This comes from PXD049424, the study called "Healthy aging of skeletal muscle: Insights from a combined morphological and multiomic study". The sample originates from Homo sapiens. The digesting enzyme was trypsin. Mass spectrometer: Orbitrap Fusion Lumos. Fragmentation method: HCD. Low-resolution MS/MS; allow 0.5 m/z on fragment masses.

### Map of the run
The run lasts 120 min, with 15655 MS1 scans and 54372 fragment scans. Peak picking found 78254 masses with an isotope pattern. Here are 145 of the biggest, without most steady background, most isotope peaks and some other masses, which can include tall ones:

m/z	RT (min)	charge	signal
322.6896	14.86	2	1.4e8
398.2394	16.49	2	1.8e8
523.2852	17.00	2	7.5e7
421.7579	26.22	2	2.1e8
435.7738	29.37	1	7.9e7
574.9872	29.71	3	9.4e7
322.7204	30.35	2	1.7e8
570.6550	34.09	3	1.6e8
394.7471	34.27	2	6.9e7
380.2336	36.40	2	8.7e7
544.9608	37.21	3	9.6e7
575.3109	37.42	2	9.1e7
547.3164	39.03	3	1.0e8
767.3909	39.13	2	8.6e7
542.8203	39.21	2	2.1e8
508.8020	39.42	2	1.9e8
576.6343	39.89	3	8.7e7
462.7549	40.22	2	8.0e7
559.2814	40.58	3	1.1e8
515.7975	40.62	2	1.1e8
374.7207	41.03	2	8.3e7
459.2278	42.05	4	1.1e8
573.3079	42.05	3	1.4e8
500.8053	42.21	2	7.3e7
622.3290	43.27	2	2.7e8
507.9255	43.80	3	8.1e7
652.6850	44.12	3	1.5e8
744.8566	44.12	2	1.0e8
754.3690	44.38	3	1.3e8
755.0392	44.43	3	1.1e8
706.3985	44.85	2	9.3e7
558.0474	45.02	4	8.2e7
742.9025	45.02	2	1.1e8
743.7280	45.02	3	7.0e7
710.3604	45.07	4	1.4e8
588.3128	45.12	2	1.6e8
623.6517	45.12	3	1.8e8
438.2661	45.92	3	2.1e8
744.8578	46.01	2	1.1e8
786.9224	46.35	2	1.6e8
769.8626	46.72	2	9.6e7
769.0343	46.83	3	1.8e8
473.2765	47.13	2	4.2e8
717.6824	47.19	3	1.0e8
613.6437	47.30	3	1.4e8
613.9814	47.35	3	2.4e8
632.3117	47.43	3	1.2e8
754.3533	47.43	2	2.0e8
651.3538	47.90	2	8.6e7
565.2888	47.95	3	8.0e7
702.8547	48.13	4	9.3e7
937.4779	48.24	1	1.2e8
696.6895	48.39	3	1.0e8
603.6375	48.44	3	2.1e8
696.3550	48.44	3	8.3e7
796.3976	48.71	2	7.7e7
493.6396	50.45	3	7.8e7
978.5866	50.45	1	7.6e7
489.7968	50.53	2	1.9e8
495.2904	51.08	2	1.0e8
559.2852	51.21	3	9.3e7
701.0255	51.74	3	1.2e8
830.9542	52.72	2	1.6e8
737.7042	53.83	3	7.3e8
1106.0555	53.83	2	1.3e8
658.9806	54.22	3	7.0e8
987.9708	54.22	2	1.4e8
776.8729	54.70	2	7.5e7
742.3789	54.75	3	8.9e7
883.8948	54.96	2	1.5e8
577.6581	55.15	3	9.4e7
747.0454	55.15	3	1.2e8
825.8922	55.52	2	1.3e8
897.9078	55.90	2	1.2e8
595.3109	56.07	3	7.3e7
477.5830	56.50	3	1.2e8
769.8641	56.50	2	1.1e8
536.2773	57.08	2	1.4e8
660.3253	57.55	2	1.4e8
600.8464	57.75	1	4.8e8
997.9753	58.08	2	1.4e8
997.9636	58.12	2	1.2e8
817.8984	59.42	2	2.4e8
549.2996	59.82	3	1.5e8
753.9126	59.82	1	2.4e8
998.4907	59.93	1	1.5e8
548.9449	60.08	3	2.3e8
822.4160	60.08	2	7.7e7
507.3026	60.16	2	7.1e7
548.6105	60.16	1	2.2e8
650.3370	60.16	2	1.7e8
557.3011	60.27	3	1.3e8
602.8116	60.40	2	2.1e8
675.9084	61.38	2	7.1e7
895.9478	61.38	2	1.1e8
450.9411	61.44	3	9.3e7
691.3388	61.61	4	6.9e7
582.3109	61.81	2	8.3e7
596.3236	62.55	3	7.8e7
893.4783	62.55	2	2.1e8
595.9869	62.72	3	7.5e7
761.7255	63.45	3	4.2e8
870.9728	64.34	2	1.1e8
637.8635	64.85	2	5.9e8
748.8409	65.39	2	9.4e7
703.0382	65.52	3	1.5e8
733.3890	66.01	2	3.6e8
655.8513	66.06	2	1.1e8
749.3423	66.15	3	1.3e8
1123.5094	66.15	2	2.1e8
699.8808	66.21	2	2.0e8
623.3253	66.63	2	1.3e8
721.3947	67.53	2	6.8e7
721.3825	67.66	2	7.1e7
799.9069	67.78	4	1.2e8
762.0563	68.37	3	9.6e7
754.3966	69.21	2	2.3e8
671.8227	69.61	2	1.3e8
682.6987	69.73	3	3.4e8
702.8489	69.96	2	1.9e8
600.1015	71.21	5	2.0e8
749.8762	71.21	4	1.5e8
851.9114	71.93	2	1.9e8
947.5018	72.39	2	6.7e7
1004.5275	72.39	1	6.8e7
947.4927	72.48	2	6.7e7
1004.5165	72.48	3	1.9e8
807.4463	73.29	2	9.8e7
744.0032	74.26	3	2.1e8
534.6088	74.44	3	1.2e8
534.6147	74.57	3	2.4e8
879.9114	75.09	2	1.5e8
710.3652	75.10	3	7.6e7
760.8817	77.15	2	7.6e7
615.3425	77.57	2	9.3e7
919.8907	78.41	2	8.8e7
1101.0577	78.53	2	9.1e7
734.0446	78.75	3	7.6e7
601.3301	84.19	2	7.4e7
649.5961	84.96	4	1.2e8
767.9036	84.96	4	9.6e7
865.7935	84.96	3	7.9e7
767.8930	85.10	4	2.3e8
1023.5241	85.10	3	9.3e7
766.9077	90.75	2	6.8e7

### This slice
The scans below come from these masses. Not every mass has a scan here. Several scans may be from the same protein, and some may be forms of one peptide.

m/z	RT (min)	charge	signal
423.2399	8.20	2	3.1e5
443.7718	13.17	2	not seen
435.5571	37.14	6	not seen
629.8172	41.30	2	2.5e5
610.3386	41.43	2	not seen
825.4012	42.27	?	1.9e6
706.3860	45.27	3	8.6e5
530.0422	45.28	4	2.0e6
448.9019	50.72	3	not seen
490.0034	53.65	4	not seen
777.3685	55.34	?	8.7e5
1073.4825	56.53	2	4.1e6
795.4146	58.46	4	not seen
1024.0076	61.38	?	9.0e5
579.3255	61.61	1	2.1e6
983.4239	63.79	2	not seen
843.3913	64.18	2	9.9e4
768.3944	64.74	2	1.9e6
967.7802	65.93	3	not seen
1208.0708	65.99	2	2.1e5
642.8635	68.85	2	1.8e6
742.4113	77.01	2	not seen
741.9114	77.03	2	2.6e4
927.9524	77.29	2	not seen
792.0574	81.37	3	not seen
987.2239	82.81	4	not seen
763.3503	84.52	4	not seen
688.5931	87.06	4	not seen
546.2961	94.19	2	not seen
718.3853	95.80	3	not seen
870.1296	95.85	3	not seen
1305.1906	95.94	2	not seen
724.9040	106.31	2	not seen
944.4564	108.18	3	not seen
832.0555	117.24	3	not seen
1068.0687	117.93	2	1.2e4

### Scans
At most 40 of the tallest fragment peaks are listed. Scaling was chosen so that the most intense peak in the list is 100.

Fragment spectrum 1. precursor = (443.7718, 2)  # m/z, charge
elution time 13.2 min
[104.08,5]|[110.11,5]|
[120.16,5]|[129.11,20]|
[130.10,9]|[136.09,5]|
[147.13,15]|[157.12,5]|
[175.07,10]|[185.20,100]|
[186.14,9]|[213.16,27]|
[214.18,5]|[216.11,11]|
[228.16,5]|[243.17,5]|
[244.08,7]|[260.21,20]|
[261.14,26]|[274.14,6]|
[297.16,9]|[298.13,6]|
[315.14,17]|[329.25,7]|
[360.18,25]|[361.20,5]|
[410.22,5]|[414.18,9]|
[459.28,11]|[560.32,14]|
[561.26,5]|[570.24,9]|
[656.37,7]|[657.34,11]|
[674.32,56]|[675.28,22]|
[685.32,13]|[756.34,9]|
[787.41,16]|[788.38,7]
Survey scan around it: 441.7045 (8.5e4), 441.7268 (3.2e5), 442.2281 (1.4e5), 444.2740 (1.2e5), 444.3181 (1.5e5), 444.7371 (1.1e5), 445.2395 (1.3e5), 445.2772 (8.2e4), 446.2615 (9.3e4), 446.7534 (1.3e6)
Peak identities:
y1 +K	147.13
y2 +N	261.14
y3 +V	360.18
y4 +V	459.28
y5 +T	560.32
y6 +N	674.32
y7 +L	787.41
b2 +VL	213.16
y1-18	129.11
y2-18	243.17
y2-17	244.08
y6-18	656.37
y6-17	657.34
b4-18	410.22
a2	185.20
y3 M+1	361.20
y5 M+1	561.26
y6 M+1	675.28
y7 M+1	788.38
Match: VLNTVVNK 0.99

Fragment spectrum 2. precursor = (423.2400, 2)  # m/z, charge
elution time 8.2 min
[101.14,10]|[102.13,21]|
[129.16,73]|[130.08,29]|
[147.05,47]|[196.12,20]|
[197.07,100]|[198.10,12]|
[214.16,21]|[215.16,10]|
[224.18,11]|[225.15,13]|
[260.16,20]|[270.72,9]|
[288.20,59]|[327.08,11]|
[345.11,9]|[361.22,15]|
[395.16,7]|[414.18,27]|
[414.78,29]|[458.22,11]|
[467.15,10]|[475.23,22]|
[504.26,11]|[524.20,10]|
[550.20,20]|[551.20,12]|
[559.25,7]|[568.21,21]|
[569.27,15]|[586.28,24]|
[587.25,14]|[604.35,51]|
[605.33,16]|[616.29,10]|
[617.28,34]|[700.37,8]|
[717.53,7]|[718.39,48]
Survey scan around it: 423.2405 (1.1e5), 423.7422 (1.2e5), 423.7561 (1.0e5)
Peak identities:
y1 +K	147.05
y2 +L	260.16
y3 +T	361.22
y4 +N	475.23
y5 +E	604.35
y6 +I	717.53
b5	586.28
y1-18	129.16
y4-17	458.22
y6-17	700.37
b2-18	224.18
b2-17	225.15
b4-18	467.15
b5-18	568.21
a1	101.14
a2	214.16
prec-18^2+	414.18
y5 M+1	605.33
Match: QIENTLK 0.99

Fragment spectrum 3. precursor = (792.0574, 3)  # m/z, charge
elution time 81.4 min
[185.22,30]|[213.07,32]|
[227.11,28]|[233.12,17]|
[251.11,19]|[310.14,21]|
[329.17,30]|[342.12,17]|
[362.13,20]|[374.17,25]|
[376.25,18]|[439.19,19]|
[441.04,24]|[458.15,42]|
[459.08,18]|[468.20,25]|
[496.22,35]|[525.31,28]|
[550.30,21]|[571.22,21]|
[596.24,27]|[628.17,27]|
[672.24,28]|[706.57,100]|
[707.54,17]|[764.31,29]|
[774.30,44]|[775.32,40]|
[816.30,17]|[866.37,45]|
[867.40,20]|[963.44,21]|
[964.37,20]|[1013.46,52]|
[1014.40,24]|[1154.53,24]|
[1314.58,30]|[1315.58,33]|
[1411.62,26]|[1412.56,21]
Peak identities:
y3 +SQK	362.13
y4 +Y	525.31
y5 +F	672.24
y11	1314.58
y12 +P	1411.62
y12^2+	706.57
b2 +VL	213.07
b3 +Y	376.25
b7	816.30
b8 +F	963.44
a2	185.22
y12 M+1	1412.56
Match: VLYVDPEFPPDETSLFYSQK 0.90

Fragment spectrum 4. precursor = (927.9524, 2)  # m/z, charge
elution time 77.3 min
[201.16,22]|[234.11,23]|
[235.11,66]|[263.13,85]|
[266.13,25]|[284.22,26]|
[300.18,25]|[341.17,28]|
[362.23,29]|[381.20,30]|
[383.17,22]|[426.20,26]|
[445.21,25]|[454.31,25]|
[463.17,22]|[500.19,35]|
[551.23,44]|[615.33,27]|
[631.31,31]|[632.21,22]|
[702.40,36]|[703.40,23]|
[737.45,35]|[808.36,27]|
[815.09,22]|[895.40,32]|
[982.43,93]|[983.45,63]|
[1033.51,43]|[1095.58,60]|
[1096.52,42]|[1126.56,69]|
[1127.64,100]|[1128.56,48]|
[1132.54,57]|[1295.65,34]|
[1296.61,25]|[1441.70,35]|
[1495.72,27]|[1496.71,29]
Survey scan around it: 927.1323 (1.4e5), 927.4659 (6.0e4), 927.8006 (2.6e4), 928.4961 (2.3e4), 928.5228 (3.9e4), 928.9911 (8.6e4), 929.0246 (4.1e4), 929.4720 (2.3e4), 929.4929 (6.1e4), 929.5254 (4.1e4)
Peak identities: -
Match: unidentified

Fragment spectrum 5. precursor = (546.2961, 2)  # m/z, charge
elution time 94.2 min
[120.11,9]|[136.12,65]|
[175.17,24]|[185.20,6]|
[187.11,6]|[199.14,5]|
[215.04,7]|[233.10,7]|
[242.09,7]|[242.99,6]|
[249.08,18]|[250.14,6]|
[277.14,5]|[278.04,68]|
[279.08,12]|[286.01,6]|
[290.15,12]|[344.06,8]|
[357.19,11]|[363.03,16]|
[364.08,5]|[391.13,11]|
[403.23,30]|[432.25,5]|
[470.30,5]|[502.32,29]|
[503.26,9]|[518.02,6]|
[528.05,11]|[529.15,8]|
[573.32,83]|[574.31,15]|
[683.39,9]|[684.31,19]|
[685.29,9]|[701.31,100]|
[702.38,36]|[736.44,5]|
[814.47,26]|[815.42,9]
Peak identities:
y1 +R	175.17
y2 +D	290.15
y3 +L	403.23
y4 +V	502.32
y5 +A	573.32
y6 +Q	701.31
y7 +I	814.47
y9^2+ +GY	518.02
b3 +GGY	278.04
b4 +I	391.13
y6-18	683.39
y6-17	684.31
immonium Y	136.12
y4 M+1	503.26
y5 M+1	574.31
y6-17 M+1	685.29
y6 M+1	702.38
y7 M+1	815.42
Match: GGYIQAVLDR 0.99

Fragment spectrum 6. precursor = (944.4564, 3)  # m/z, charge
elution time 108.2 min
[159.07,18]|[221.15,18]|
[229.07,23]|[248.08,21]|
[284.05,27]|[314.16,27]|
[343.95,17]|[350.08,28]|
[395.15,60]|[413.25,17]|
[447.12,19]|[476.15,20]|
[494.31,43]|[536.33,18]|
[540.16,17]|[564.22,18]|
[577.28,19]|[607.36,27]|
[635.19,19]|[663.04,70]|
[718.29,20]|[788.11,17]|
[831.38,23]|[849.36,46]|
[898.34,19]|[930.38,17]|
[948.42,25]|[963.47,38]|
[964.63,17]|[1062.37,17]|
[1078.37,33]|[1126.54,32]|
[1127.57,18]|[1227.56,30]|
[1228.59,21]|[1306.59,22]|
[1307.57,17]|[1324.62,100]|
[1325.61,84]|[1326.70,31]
Peak identities:
y2 +TK	248.08
y3 +F	395.15
y4 +V	494.31
y5 +L	607.36
y8 +NNQ	963.47
y9 +Y	1126.54
y9^2+	564.22
y10 +T	1227.56
y11 +P	1324.62
y11^2+	663.04
b2 +YG	221.15
b3 +E	350.08
b5 +WV	635.19
b8 +DVV	948.42
y4-18	476.15
y6-17	718.29
b8-18	930.38
y7-18 or b7-18	831.38
b7 or y7	849.36
y11-18 or y22^2+	1306.59
immonium W	159.07
y8 M+1	964.63
y9 M+1	1127.57
y10 M+1	1228.59
y11 M+1	1325.61
Match: YGEWVDVVIDDCLPTYNNQLVFTK 0.99

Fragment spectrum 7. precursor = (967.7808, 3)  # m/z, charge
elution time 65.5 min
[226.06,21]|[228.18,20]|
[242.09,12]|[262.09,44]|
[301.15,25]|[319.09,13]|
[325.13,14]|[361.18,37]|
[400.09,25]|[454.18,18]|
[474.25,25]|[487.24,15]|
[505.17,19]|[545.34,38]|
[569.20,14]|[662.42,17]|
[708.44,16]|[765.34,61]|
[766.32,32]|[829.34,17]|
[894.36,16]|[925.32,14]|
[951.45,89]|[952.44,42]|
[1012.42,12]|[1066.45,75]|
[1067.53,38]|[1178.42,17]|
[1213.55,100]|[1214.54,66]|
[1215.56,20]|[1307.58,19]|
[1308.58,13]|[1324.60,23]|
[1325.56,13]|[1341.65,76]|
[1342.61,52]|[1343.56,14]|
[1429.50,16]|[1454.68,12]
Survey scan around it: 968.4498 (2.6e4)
Peak identities:
y2 +SR	262.09
y3 +V	361.18
y4 +L	474.25
y5 +A	545.34
y6 +Y	708.44
y7 +G	765.34
y8 +E	894.36
y9 +G	951.45
y10 +D	1066.45
y11 +F	1213.55
y12 +Q	1341.65
y13 +I	1454.68
b3 +GC[Carbamidomethyl]T	319.09
b5 +VS	505.17
b8 +PQV	829.34
y12-17	1324.60
b3-18	301.15
b4-18	400.09
b5-18	487.24
b14-18	1429.50
y7 M+1	766.32
y9 M+1	952.44
y10 M+1	1067.53
y12-17 M+1	1325.56
Match: GC[Carbamidomethyl]TVSPQVEDSEGTIQFDGEGYALVSR 0.99

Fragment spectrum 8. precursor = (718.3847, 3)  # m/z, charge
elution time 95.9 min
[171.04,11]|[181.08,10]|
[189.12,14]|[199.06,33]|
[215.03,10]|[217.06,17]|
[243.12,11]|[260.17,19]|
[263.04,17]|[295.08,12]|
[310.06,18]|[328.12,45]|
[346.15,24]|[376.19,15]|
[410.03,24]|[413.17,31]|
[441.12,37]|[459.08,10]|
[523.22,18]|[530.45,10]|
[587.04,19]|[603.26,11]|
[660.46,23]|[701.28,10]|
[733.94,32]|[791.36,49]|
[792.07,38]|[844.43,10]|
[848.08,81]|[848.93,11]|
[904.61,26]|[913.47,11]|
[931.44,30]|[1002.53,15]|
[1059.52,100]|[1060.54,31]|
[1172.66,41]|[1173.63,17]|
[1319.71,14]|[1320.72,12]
Peak identities:
y2 +LK	260.17
y5 +DEV	603.26
y7 +LK	844.43
y8 +S	931.44
y9 +A	1002.53
y10 +G	1059.52
y10^2+	530.45
y11 +L	1172.66
y11^2+	587.04
y12 +F	1319.71
y12^2+	660.46
y13^2+ +F	733.94
y14^2+ +D	791.36
y15^2+ +I	848.08
y16^2+ +I	904.61
b2 +ES	217.06
b3 +E	346.15
b4 +I	459.08
y2-17	243.12
y8-18	913.47
b2-18	199.06
b3-18	328.12
b4-18	441.12
a2	189.12
y10 M+1	1060.54
y11 M+1	1173.63
y12 M+1	1320.72
Match: ESEIIDFFLGASLKDEVLK 0.99

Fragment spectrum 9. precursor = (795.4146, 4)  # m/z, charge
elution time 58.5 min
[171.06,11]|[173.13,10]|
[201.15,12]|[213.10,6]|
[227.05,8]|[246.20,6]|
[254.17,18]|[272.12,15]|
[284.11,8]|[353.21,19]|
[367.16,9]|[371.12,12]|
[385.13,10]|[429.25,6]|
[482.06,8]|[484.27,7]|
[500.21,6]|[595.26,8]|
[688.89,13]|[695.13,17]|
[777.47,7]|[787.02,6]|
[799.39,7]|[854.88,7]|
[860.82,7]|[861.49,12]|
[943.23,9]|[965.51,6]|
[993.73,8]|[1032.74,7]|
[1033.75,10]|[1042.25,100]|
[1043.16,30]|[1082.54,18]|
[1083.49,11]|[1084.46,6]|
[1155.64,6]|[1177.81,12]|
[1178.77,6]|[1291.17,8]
Peak identities:
y2 +VK	246.20
y7	799.39
y10 +PAD	1082.54
y17^2+	943.23
y18^2+ +T	993.73
y19^2+ +P	1042.25
y19^3+	695.13
y22^2+ +GTI	1177.81
y24^3+ +PE	860.82
b2 +AV	171.06
b3 +T	272.12
b4 +V	371.12
b5 +I	484.27
b3-18	254.17
b4-18	353.21
b10-18	965.51
y10 M+1	1083.49
Match: AVTVIDPEGTIPTNFNVAEKPADHSLSEVK 0.90

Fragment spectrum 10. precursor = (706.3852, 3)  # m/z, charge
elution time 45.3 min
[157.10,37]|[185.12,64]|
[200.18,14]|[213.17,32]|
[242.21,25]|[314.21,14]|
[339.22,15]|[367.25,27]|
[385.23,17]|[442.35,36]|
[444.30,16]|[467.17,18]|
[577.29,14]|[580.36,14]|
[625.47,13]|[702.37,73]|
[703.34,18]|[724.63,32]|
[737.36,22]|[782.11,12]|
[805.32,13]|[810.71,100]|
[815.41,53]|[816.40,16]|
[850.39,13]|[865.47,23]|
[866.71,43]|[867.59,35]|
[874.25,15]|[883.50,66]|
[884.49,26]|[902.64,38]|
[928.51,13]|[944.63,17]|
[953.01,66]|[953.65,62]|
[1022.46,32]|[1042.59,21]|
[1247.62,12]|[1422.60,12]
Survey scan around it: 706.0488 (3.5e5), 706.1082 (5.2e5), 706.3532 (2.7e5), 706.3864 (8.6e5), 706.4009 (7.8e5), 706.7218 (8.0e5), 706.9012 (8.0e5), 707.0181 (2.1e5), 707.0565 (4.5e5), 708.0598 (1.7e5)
Peak identities:
y3 +RLR	444.30
y8	883.50
y8^2+	442.35
y11^2+ +NHD	625.47
y13^2+ +VV	724.63
y14^2+ +D	782.11
y15^2+ +G	810.71
y16^2+ +I	866.71
y17^2+ +A	902.64
y18^2+ +T	953.01
b2 +LV	213.17
b3 +T	314.21
b4 +A	385.23
b14^2+	702.37
y1-18	157.10
y8-18	865.47
b4-18	367.25
b9-18	850.39
a2	185.12
y8 M+1	884.49
Match: LVTAIGDVVNHDPAVGDRLR 0.99

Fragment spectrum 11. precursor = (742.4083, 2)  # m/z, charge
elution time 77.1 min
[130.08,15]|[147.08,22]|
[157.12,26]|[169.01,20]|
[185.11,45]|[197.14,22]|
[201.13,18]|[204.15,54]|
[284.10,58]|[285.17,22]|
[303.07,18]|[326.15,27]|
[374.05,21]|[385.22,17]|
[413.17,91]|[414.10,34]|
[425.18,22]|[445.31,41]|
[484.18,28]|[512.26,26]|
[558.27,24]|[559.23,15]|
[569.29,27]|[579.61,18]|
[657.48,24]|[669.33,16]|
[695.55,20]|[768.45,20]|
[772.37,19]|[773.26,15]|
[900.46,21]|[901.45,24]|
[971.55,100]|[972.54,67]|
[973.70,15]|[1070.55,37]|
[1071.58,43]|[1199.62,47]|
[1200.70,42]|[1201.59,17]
Peak identities:
y1 +K	147.08
y2 +G	204.15
y3 +V	303.07
y5 +AA	445.31
y6 +L	558.27
y7 +V	657.48
y8 +D	772.37
y9 +Q[Deamidated]	901.45
y10 +A	972.54
y11 +V	1071.58
b2 +SP	185.11
b3 +V	284.10
b4 +E	413.17
b5 +V	512.26
y1-17	130.08
a2	157.12
a4	385.22
a5	484.18
b4 M+1	414.10
y10 M+1	973.70
Match: SPVEVAQ[Deamidated]DVLAAVGK 0.55 / SPVEVAQDVLAAVGK picked at isotope +1 0.45
The 1 Da shift has two readings: isotope or deamidation.

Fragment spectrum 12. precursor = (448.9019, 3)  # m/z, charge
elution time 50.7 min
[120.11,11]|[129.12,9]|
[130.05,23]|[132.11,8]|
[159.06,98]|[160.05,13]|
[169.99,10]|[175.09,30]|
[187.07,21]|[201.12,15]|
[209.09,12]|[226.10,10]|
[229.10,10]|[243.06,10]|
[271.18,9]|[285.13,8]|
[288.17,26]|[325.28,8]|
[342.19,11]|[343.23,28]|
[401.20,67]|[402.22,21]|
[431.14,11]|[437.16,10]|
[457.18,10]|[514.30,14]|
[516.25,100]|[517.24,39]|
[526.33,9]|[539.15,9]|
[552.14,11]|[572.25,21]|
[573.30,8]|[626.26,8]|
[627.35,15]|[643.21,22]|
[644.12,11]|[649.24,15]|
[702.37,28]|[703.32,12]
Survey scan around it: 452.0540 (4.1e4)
Peak identities:
y1 +R	175.09
y2 +L	288.17
y3 +L	401.20
y3^2+	201.12
y4 +D	516.25
y5 +W	702.37
b2 +NK	243.06
b3 +V	342.19
b4 +D	457.18
b4^2+	229.10
b5 +D	572.25
b6 +A	643.21
y2-17	271.18
b2-17	226.10
b6-17	626.26
immonium W	159.06
y3 M+1	402.22
y4 M+1	517.24
b5 M+1	573.30
b6 M+1	644.12
y5 M+1	703.32
Match: NKVDDAWDLLR 0.99

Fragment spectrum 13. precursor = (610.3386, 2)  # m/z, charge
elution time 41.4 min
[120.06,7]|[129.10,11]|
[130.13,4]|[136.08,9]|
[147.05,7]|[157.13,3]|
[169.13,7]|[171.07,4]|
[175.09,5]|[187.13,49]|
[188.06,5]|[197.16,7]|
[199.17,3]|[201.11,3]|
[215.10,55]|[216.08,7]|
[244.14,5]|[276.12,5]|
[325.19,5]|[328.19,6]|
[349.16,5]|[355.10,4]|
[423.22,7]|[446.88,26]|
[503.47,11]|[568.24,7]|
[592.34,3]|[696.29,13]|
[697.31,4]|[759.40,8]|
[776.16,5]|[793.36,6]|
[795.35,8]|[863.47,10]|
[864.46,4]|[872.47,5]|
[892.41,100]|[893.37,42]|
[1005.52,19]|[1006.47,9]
Peak identities:
y1 +R	175.09
y2 +T	276.12
y4 +YE	568.24
y5 +Q	696.29
y6 +V	795.35
y7 +P	892.41
y7^2+	446.88
y8 +I	1005.52
y8^2+	503.47
b2 +TI	215.10
b3 +I	328.19
y1-18	157.13
b2-18	197.16
a2	187.13
immonium Y	136.08
y5 M+1	697.31
y7 M+1	893.37
y8 M+1	1006.47
Match: TIIPVQYETR 0.99

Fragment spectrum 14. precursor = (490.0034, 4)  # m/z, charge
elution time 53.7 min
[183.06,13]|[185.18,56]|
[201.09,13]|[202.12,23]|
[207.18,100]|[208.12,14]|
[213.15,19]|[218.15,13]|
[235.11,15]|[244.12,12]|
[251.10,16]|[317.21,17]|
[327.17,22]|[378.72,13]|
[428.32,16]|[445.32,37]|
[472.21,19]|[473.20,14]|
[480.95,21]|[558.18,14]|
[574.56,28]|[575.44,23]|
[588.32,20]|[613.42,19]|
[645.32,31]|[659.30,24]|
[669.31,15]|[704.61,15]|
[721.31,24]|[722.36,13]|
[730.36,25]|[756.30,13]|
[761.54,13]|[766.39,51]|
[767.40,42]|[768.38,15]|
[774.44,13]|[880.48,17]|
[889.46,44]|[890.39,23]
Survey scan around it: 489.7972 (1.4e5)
Peak identities:
y2 +AK	218.15
y3 +V	317.21
y4 +K	445.32
y6 +AE	645.32
y7 +E	774.44
y8 +D	889.46
y13^2+	761.54
b2 +AY	235.11
y2-17	201.09
y4-17	428.32
b6-18	659.30
a2	207.18
y8 M+1	890.39
Match: AYSNIKDYIDEAEKVAK 0.99

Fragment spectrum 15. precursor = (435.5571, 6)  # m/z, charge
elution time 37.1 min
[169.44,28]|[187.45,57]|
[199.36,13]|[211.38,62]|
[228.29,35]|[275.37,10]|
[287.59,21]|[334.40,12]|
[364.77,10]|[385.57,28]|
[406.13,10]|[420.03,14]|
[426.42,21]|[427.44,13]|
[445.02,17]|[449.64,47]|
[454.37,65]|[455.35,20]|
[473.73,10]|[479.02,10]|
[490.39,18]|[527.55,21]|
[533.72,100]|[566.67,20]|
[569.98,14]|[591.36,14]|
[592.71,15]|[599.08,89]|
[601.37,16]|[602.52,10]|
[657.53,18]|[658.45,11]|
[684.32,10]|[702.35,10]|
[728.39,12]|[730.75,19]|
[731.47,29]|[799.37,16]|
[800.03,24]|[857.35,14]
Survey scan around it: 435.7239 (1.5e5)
Peak identities:
y3 +GAK	275.37
y5 +SQ	490.39
y6 +T	591.36
y7 +H	728.39
y7^2+	364.77
y8 +E	857.35
y9^2+ +V	479.02
y12^2+ +YGH	657.53
y14^2+ +HF	799.37
y14^3+	533.72
y16^3+ +PV	599.08
b2 +AR	228.29
b4 +PE	454.37
b5 +F	601.37
b6 +T	702.35
b4 M+1	455.35
Match: ARPEFTLPVHFYGHVEHTSQGAK 0.99

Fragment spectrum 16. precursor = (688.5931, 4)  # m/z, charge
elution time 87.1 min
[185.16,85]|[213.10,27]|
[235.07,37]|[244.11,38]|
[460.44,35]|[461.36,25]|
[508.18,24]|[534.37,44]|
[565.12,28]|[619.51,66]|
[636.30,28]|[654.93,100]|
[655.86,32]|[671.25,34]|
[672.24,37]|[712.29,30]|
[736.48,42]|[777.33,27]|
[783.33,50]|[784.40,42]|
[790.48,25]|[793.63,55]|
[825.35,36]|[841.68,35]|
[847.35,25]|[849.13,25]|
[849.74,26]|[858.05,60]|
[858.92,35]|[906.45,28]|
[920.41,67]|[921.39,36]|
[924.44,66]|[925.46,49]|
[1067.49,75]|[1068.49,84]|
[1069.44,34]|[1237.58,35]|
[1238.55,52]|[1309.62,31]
Peak identities:
y3 +FWR	508.18
y4 +Q	636.30
y5 +F	783.33
y6 +H	920.41
y7 +F	1067.49
y7^2+	534.37
y9 +GI	1237.58
y9^2+	619.51
y10^2+ +A	654.93
y11^2+ +Y	736.48
y12^2+ +N	793.63
y13^2+ +E	858.05
y20^3+	847.35
b2 +VI	213.10
b7	777.33
b8 +F	924.44
y13-18^2+	849.13
b8-18	906.45
a2	185.16
y6 M+1	921.39
b8 M+1	925.46
Match: VIPHDQSFIENYAGIFHFQFWR 0.99

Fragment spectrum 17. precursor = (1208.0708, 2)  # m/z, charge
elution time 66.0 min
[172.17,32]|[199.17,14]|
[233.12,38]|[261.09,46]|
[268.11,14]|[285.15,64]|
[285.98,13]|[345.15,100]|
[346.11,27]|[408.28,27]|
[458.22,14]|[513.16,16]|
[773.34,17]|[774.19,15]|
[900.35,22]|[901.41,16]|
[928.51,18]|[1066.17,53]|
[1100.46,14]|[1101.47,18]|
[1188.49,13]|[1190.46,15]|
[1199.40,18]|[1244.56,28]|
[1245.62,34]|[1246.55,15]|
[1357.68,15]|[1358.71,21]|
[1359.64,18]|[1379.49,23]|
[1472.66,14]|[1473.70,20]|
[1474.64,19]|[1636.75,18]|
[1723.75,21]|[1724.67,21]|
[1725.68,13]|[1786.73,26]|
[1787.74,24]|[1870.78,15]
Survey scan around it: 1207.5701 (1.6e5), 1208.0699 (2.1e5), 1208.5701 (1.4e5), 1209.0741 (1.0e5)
Peak identities:
y3 +PTK	345.15
y4 +I	458.22
y8	928.51
y10 +GD	1100.46
y12 +GS	1244.56
y13 +L	1357.68
y14 +D	1472.66
b2 +NG	172.17
b3 +L	285.15
b3-17	268.11
Match: NGLPYFSYDLGSGDTHTMIPTK picked at isotope +1 0.90

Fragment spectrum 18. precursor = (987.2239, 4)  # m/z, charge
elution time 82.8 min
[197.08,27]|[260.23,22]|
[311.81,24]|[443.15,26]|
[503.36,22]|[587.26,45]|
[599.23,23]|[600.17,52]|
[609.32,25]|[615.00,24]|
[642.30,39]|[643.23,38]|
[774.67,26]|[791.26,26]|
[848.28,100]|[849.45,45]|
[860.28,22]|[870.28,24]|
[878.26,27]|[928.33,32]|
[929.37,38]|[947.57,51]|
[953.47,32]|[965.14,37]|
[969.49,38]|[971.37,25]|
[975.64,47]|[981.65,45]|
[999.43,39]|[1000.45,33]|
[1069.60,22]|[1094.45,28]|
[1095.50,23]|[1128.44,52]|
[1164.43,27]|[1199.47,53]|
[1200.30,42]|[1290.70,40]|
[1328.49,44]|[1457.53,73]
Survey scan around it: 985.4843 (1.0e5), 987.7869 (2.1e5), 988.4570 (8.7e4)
Peak identities:
y2 +LK	260.23
y5 +PDD	587.26
y7 +GF	791.26
y8 +G	848.28
y9 +V	947.57
y10 +F	1094.45
y12 +PV	1290.70
b10	1069.60
b19^2+	975.64
b26^2+	1328.49
b9-17	953.47
y8 M+1	849.45
y10 M+1	1095.50
Match: IELTVDGNQVEAQSPNPASTSADTNDPVFVGGFPDDLK picked at isotope +1 0.35 / IELTVDGN[Deamidated]QVEAQSPNPASTSADTNDPVFVGGFPDDLK 0.15
The 1 Da shift has two readings: isotope or deamidation.

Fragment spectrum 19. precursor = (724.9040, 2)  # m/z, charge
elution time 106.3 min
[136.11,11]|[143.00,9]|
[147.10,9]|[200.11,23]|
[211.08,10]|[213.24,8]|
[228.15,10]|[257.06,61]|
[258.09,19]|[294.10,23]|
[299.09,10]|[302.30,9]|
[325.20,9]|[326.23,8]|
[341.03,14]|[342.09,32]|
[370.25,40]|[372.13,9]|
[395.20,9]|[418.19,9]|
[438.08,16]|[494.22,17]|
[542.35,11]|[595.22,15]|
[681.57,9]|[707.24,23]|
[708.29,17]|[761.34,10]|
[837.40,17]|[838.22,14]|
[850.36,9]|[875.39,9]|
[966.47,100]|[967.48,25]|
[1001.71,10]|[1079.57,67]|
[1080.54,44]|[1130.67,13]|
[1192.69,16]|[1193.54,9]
Peak identities:
y1 +K	147.10
y2 +F	294.10
y4 +SI	494.22
y7 +ELT	837.40
y8 +E	966.47
y9 +I	1079.57
y10 +L	1192.69
b2 +AA	143.00
b3 +N	257.06
b4 +L	370.25
a4	342.09
y5 or b6-17	595.22
y8 M+1	967.48
y9 M+1	1080.54
y10 M+1	1193.54
Match: AANLIEELTSIFK 0.99

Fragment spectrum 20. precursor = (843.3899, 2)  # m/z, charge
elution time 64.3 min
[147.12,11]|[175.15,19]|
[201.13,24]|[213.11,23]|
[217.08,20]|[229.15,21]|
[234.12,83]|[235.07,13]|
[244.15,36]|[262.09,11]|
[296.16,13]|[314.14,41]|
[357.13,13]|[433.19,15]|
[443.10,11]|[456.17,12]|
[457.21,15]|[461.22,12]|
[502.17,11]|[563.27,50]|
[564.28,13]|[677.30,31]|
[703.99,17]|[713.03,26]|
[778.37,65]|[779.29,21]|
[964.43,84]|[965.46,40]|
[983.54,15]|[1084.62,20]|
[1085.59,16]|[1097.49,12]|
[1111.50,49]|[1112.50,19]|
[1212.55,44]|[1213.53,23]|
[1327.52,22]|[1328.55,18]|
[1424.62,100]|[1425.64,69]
Peak identities:
y1 +R	175.15
y4 +PQY	563.27
y5 +N	677.30
y6 +T	778.37
y7 +W	964.43
y8 +F	1111.50
y9 +T	1212.55
y10 +D	1327.52
y11 +P	1424.62
y11^2+	713.03
b2 +NF	262.09
y11-18^2+	703.99
b2-18	244.15
b4-18	456.17
b4-17	457.21
a2	234.12
y4 M+1	564.28
y6 M+1	779.29
y7 M+1	965.46
y8 M+1	1112.50
y9 M+1	1213.53
y10 M+1	1328.55
y11 M+1	1425.64
Match: NFPDTFWTNPQYR 0.99

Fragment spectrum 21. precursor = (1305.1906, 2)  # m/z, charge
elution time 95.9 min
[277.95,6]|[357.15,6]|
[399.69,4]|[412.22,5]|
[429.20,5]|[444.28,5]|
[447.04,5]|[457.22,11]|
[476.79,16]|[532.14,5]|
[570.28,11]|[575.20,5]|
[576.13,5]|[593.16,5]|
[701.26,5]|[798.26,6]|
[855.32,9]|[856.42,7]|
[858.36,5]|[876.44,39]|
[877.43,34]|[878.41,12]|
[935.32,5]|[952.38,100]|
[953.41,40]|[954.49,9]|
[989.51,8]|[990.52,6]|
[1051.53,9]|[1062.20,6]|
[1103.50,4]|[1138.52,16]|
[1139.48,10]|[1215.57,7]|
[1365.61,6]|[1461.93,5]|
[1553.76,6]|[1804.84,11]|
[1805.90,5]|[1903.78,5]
Peak identities:
y3 +PLK	357.15
y4 +S	444.28
y8	876.44
y9 +I	989.51
y11 +LL	1215.57
y17^2+	952.38
b5	593.16
y8-18	858.36
b4-18	412.22
b5-18	575.20
a12	1365.61
y20-18^2+ or y20-17^2+	1138.52
Match: ESVNYLVSQQNMLLIPTSFSPLK picked at isotope +1 0.40 / ESVNYLVSQQN[Deamidated]MLLIPTSFSPLK 0.30 / ESVNYLVSQQ[Deamidated]NMLLIPTSFSPLK 0.10 / ESVNYLVSQ[Deamidated]QNMLLIPTSFSPLK 0.10

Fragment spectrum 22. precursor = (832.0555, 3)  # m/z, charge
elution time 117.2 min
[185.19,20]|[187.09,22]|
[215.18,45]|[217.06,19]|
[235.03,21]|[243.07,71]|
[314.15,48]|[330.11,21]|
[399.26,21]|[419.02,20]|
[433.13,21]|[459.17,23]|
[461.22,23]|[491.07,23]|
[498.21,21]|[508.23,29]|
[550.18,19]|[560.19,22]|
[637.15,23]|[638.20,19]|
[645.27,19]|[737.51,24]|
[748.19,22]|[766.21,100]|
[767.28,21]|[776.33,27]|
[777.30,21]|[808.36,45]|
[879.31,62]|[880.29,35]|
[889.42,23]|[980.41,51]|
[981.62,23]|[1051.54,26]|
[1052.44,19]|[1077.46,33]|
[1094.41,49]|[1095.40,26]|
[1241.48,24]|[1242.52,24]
Peak identities:
y4	508.23
y5 +E	637.15
y6 +E	766.21
y7 +I	879.31
y8 +T	980.41
y9 +N	1094.41
y10 +F	1241.48
b2 +IE	243.07
b3 +A	314.15
b4 +F	461.22
b5 +V	560.19
b7 +SE	776.33
b8 +I	889.42
b14^2+	808.36
y2-17	217.06
a2	215.18
y4-17 or y8^2+	491.07
y6 M+1	767.28
y7 M+1	880.29
y9 M+1	1095.40
Match: IEAFVSEIESFFNTIEENC[Carbamidomethyl]SK picked at isotope +1 0.95

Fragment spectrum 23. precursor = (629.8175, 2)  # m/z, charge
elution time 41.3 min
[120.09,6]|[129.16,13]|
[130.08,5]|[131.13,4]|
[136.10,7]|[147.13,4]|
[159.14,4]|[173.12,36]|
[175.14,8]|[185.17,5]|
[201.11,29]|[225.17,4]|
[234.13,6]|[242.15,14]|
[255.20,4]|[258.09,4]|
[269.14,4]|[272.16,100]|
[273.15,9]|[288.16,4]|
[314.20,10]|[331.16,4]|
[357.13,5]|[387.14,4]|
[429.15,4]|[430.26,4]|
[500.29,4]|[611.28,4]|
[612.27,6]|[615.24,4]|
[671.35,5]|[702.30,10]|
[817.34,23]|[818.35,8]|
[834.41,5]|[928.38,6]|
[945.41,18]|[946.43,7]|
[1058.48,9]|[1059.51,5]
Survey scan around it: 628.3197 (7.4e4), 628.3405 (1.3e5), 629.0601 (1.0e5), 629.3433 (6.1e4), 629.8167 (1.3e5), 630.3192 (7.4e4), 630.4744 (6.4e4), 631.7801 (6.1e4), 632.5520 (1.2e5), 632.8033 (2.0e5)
Peak identities:
y1 +R	175.14
y2 +P	272.16
y3 +D	387.14
y4 +L	500.29
y5 +D	615.24
y6 +S	702.30
y7 +D	817.34
y8 +Q	945.41
y9 +L	1058.48
b2 +SL	201.11
b3 +L	314.20
y2-17	255.20
y8-17	928.38
a2	173.12
y7 M+1	818.35
y8 M+1	946.43
y9 M+1	1059.51
Match: SLLQDSDLDPR 0.99

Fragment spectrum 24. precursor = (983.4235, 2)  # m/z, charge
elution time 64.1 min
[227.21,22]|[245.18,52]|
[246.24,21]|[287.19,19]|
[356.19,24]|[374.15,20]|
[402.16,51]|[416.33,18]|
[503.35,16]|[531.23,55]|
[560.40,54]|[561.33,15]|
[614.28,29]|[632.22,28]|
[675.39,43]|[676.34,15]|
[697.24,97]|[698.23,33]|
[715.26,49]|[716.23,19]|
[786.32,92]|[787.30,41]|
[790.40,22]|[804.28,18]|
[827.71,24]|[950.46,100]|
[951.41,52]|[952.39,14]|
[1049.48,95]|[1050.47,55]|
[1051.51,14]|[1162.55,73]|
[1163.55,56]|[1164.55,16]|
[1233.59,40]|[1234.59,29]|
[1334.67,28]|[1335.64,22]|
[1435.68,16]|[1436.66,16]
Peak identities:
b8	790.40
b12	1162.55
b15 +VSS	1435.68
b7-18	715.26
a5	531.23
b2-18 or y2-18	227.21
y2 or b2	245.18
b12 M+1	1163.55
b15 M+1	1436.66
Match: EDRSASSGAEGDVSSEREP picked at isotope +1 0.25 / EDRSASSGAEGDVSSER[Deamidated]EP 0.10
The 1 Da shift has two readings: isotope or deamidation.

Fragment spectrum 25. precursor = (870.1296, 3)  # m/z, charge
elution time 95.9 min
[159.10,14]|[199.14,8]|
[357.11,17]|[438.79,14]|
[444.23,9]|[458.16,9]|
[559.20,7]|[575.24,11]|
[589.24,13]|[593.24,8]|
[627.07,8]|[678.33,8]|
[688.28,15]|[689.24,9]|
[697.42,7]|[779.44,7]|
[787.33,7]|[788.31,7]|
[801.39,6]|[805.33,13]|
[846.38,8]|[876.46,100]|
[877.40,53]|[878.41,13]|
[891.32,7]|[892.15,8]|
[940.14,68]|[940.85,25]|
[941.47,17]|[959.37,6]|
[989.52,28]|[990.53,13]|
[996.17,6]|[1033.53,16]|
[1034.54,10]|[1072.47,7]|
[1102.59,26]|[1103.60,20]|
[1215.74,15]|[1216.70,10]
Peak identities:
y3 +PLK	357.11
y4 +S	444.23
y6 +SF	678.33
y7 +T	779.44
y8 +P	876.46
y8^2+	438.79
y9 +I	989.52
y10 +L	1102.59
y11 +L	1215.74
b5	593.24
b7 +LV	805.33
b12^2+	697.42
b2-18	199.14
b5-18	575.24
b7-18	787.33
b7-17	788.31
b14-18^2+	801.39
b6-18 or b12-18^2+	688.28
y8 M+1	877.40
y9 M+1	990.53
y10 M+1	1103.60
y11 M+1	1216.70
Match: ESVNYLVSQQNMLLIPTSFSPLK 0.99

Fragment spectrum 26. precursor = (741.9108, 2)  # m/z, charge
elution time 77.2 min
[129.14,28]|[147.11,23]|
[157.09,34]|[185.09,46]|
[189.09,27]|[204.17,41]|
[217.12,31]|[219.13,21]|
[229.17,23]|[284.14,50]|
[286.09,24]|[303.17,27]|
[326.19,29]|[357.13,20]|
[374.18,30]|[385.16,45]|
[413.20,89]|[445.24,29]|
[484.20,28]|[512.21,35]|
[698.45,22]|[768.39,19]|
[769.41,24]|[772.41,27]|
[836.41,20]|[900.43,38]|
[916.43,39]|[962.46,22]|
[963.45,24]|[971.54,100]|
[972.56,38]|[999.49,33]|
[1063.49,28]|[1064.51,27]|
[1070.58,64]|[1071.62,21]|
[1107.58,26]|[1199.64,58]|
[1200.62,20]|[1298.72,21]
Peak identities:
y1 +K	147.11
y2 +G	204.17
y3 +V	303.17
y4 +A	374.18
y5 +A	445.24
y8 +DVL	772.41
y9 +Q	900.43
y10 +A	971.54
y11 +V	1070.58
y12 +E	1199.64
y13 +V	1298.72
y14^2+ +P	698.45
b2 +SP	185.09
b3 +V	284.14
b4 +E	413.20
b5 +V	512.21
y1-18	129.14
y3-17	286.09
y4-17	357.13
a2	157.09
a4	385.16
a5	484.20
y10 M+1	972.56
y11 M+1	1071.62
y12 M+1	1200.62
Match: SPVEVAQDVLAAVGK 0.99

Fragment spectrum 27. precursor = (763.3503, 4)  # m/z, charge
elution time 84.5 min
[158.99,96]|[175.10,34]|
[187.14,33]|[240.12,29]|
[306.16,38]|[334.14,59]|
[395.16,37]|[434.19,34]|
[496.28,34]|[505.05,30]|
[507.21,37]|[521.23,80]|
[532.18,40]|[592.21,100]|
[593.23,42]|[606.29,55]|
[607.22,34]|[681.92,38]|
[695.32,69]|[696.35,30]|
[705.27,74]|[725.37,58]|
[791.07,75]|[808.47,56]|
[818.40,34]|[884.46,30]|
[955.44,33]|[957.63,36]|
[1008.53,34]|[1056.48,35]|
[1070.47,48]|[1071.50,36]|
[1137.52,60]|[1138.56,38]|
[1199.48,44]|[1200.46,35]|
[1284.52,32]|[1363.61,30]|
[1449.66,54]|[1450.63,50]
Peak identities:
y3 +FTK	395.16
y4 +H	532.18
y5 +Y	695.32
y6 +I	808.47
y7 +F	955.44
y8 +D	1070.47
y9 +E	1199.48
y11 +SY	1449.66
y11^2+	725.37
y12^2+ +M	791.07
y14^2+ +FW	957.63
b4	507.21
b5 +V	606.29
b9	1008.53
b10 +E	1137.52
b11 +F	1284.52
b7-18	818.40
y15^3+ or y10^2+	681.92
immonium W	158.99
y5 M+1	696.35
y8 M+1	1071.50
b10 M+1	1138.56
y9 M+1	1200.46
y11 M+1	1450.63
Match: LQHQVTEDGEFWMSYEDFIYHFTK 0.99

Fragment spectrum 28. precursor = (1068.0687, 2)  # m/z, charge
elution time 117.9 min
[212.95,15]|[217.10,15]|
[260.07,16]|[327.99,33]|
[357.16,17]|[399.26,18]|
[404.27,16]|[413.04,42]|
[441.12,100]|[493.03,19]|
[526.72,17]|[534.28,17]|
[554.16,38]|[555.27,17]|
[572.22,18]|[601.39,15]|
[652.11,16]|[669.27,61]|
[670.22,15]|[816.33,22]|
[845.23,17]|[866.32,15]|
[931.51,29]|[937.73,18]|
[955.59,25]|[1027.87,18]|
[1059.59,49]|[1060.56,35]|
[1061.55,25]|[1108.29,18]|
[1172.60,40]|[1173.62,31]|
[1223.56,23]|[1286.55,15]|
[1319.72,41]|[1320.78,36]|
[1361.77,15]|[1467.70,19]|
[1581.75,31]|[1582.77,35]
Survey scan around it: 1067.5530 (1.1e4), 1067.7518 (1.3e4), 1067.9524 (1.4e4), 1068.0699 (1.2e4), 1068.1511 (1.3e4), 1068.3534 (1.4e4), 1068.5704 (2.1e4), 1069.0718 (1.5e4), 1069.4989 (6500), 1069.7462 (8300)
Compared with scan 8, the neutral mass is about 18.01 Da lighter. Recurring here: scan 8's b2, y2, y8, y10, y11 and y12.
Peak identities:
y2 +LK	260.07
y8	931.51
y10 +GA	1059.59
y11 +L	1172.60
y12 +F	1319.72
b2 +ES	217.10
b5 +EII	572.22
b6 +D[Dehydrated]	669.27
b7 +F	816.33
b3-18	327.99
b4-18	441.12
b5-18	554.16
b5-18 M+1	555.27
b6 M+1	670.22
y10 M+1	1060.56
y11 M+1	1173.62
y12 M+1	1320.78
Match: ESEIID[Dehydrated]FFLGASLKDEVLK 0.80 / ESE[Dehydrated]IIDFFLGASLKDEVLK 0.05
The peaks do not settle the modification site.

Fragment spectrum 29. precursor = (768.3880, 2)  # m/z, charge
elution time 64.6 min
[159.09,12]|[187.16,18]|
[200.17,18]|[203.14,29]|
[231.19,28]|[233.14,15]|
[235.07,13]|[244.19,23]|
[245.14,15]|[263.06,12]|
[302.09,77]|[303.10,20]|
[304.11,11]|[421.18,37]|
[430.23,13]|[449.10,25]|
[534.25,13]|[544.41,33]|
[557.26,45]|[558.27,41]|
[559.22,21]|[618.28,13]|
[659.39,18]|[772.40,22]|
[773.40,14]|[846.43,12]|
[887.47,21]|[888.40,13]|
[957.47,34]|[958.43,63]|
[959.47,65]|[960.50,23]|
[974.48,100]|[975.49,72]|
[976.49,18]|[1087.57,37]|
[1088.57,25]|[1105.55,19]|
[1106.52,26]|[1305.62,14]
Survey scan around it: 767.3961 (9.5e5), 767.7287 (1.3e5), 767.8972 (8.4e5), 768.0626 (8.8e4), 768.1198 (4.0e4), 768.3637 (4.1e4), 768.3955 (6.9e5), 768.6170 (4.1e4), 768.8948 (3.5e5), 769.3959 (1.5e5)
Peak identities:
y5	659.39
y6 +L	772.40
y7 +D	887.47
y8 +S	974.48
y9 +I	1087.57
y10^2+ +F	618.28
b2 +GE	187.16
b3 +D	302.09
b4 +F	449.10
y8-17	957.47
a2	159.09
a4	421.18
a5	534.25
y4 or y9^2+	544.41
y6 M+1	773.40
y7 M+1	888.40
y8 M+1	975.49
y9 M+1	1088.57
Match: GEDFISDLDQLRK 0.99

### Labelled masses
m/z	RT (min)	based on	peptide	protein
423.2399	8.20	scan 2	QIENTLK	LAMA2
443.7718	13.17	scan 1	VLNTVVNK	CAPN3
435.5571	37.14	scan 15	ARPEFTLPVHFYGHVEHTSQGAK	PYGM
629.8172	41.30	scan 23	SLLQDSDLDPR	CAPN3
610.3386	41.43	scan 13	TIIPVQYETR	CAPN3
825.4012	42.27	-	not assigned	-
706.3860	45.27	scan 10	LVTAIGDVVNHDPAVGDRLR	PYGM
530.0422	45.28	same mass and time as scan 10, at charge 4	LVTAIGDVVNHDPAVGDRLR	PYGM
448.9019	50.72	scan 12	NKVDDAWDLLR	LAMA2
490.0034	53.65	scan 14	AYSNIKDYIDEAEKVAK	LAMA2
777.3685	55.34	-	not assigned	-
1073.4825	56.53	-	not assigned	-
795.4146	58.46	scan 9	AVTVIDPEGTIPTNFNVAEKPADHSLSEVK	CMYA5
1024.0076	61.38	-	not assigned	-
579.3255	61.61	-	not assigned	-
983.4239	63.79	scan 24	EDRSASSGAEGDVSSEREP picked at isotope +1 (only a guess)	DTD1, if the peptide is right
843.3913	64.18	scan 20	NFPDTFWTNPQYR	CAPN3
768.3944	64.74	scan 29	GEDFISDLDQLRK	PYGM
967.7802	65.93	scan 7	GC[Carbamidomethyl]TVSPQVEDSEGTIQFDGEGYALVSR	LAMA2
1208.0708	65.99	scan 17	NGLPYFSYDLGSGDTHTMIPTK picked at isotope +1	LAMA2
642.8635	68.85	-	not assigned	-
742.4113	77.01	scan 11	SPVEVAQ[Deamidated]DVLAAVGK (uncertain)	DHRS7B
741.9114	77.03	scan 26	SPVEVAQDVLAAVGK	DHRS7B
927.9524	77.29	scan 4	not assigned	-
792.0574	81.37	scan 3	VLYVDPEFPPDETSLFYSQK	CAPN3
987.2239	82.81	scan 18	IELTVDGNQVEAQSPNPASTSADTNDPVFVGGFPDDLK picked at isotope +1 (only a guess)	LAMA2, if the peptide is right
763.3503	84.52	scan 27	LQHQVTEDGEFWMSYEDFIYHFTK	CAPN3
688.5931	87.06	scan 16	VIPHDQSFIENYAGIFHFQFWR	CAPN3
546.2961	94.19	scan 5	GGYIQAVLDR	PYGM
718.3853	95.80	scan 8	ESEIIDFFLGASLKDEVLK	RPS2
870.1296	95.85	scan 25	ESVNYLVSQQNMLLIPTSFSPLK	NIPSNAP3A
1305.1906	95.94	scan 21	ESVNYLVSQQNMLLIPTSFSPLK picked at isotope +1 (modification uncertain)	NIPSNAP3A
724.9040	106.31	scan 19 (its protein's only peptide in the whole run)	AANLIEELTSIFK	PALLD (rests on one peptide)
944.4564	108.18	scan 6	YGEWVDVVIDDCLPTYNNQLVFTK	CAPN3
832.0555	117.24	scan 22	IEAFVSEIESFFNTIEENC[Carbamidomethyl]SK picked at isotope +1	CMYA5
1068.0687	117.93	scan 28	ESEIID[Dehydrated]FFLGASLKDEVLK (site uncertain)	RPS2

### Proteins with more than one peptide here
- Scans 1, 3, 6, 13, 16, 20, 23 and 27: 8 peptides of Calpain-3 (CAPN3, P20807). These scans cover residues 73-92, 148-193, 297-307, 316-325, 387-410, 449-461 and 676-683 of its 821 residues.
- Scans 2, 7, 12, 14 and 17: 5 peptides of Laminin subunit alpha-2 (LAMA2, P24043). These scans cover residues 1781-1791, 1827-1833, 1927-1943, 2327-2353 and 2820-2841 of its 3122 residues. Scan 18 may belong here too.
- Scans 5, 10, 15 and 29: 4 peptides of Glycogen phosphorylase, muscle form (PYGM, P11217). These scans cover residues 193-215, 261-270, 509-521 and 623-642 of its 842 residues.
- Scans 9 and 22: 2 peptides of Cardiomyopathy-associated protein 5 (CMYA5, Q8N3K9). These scans cover residues 2213-2242 and 3563-3583 of its 4069 residues.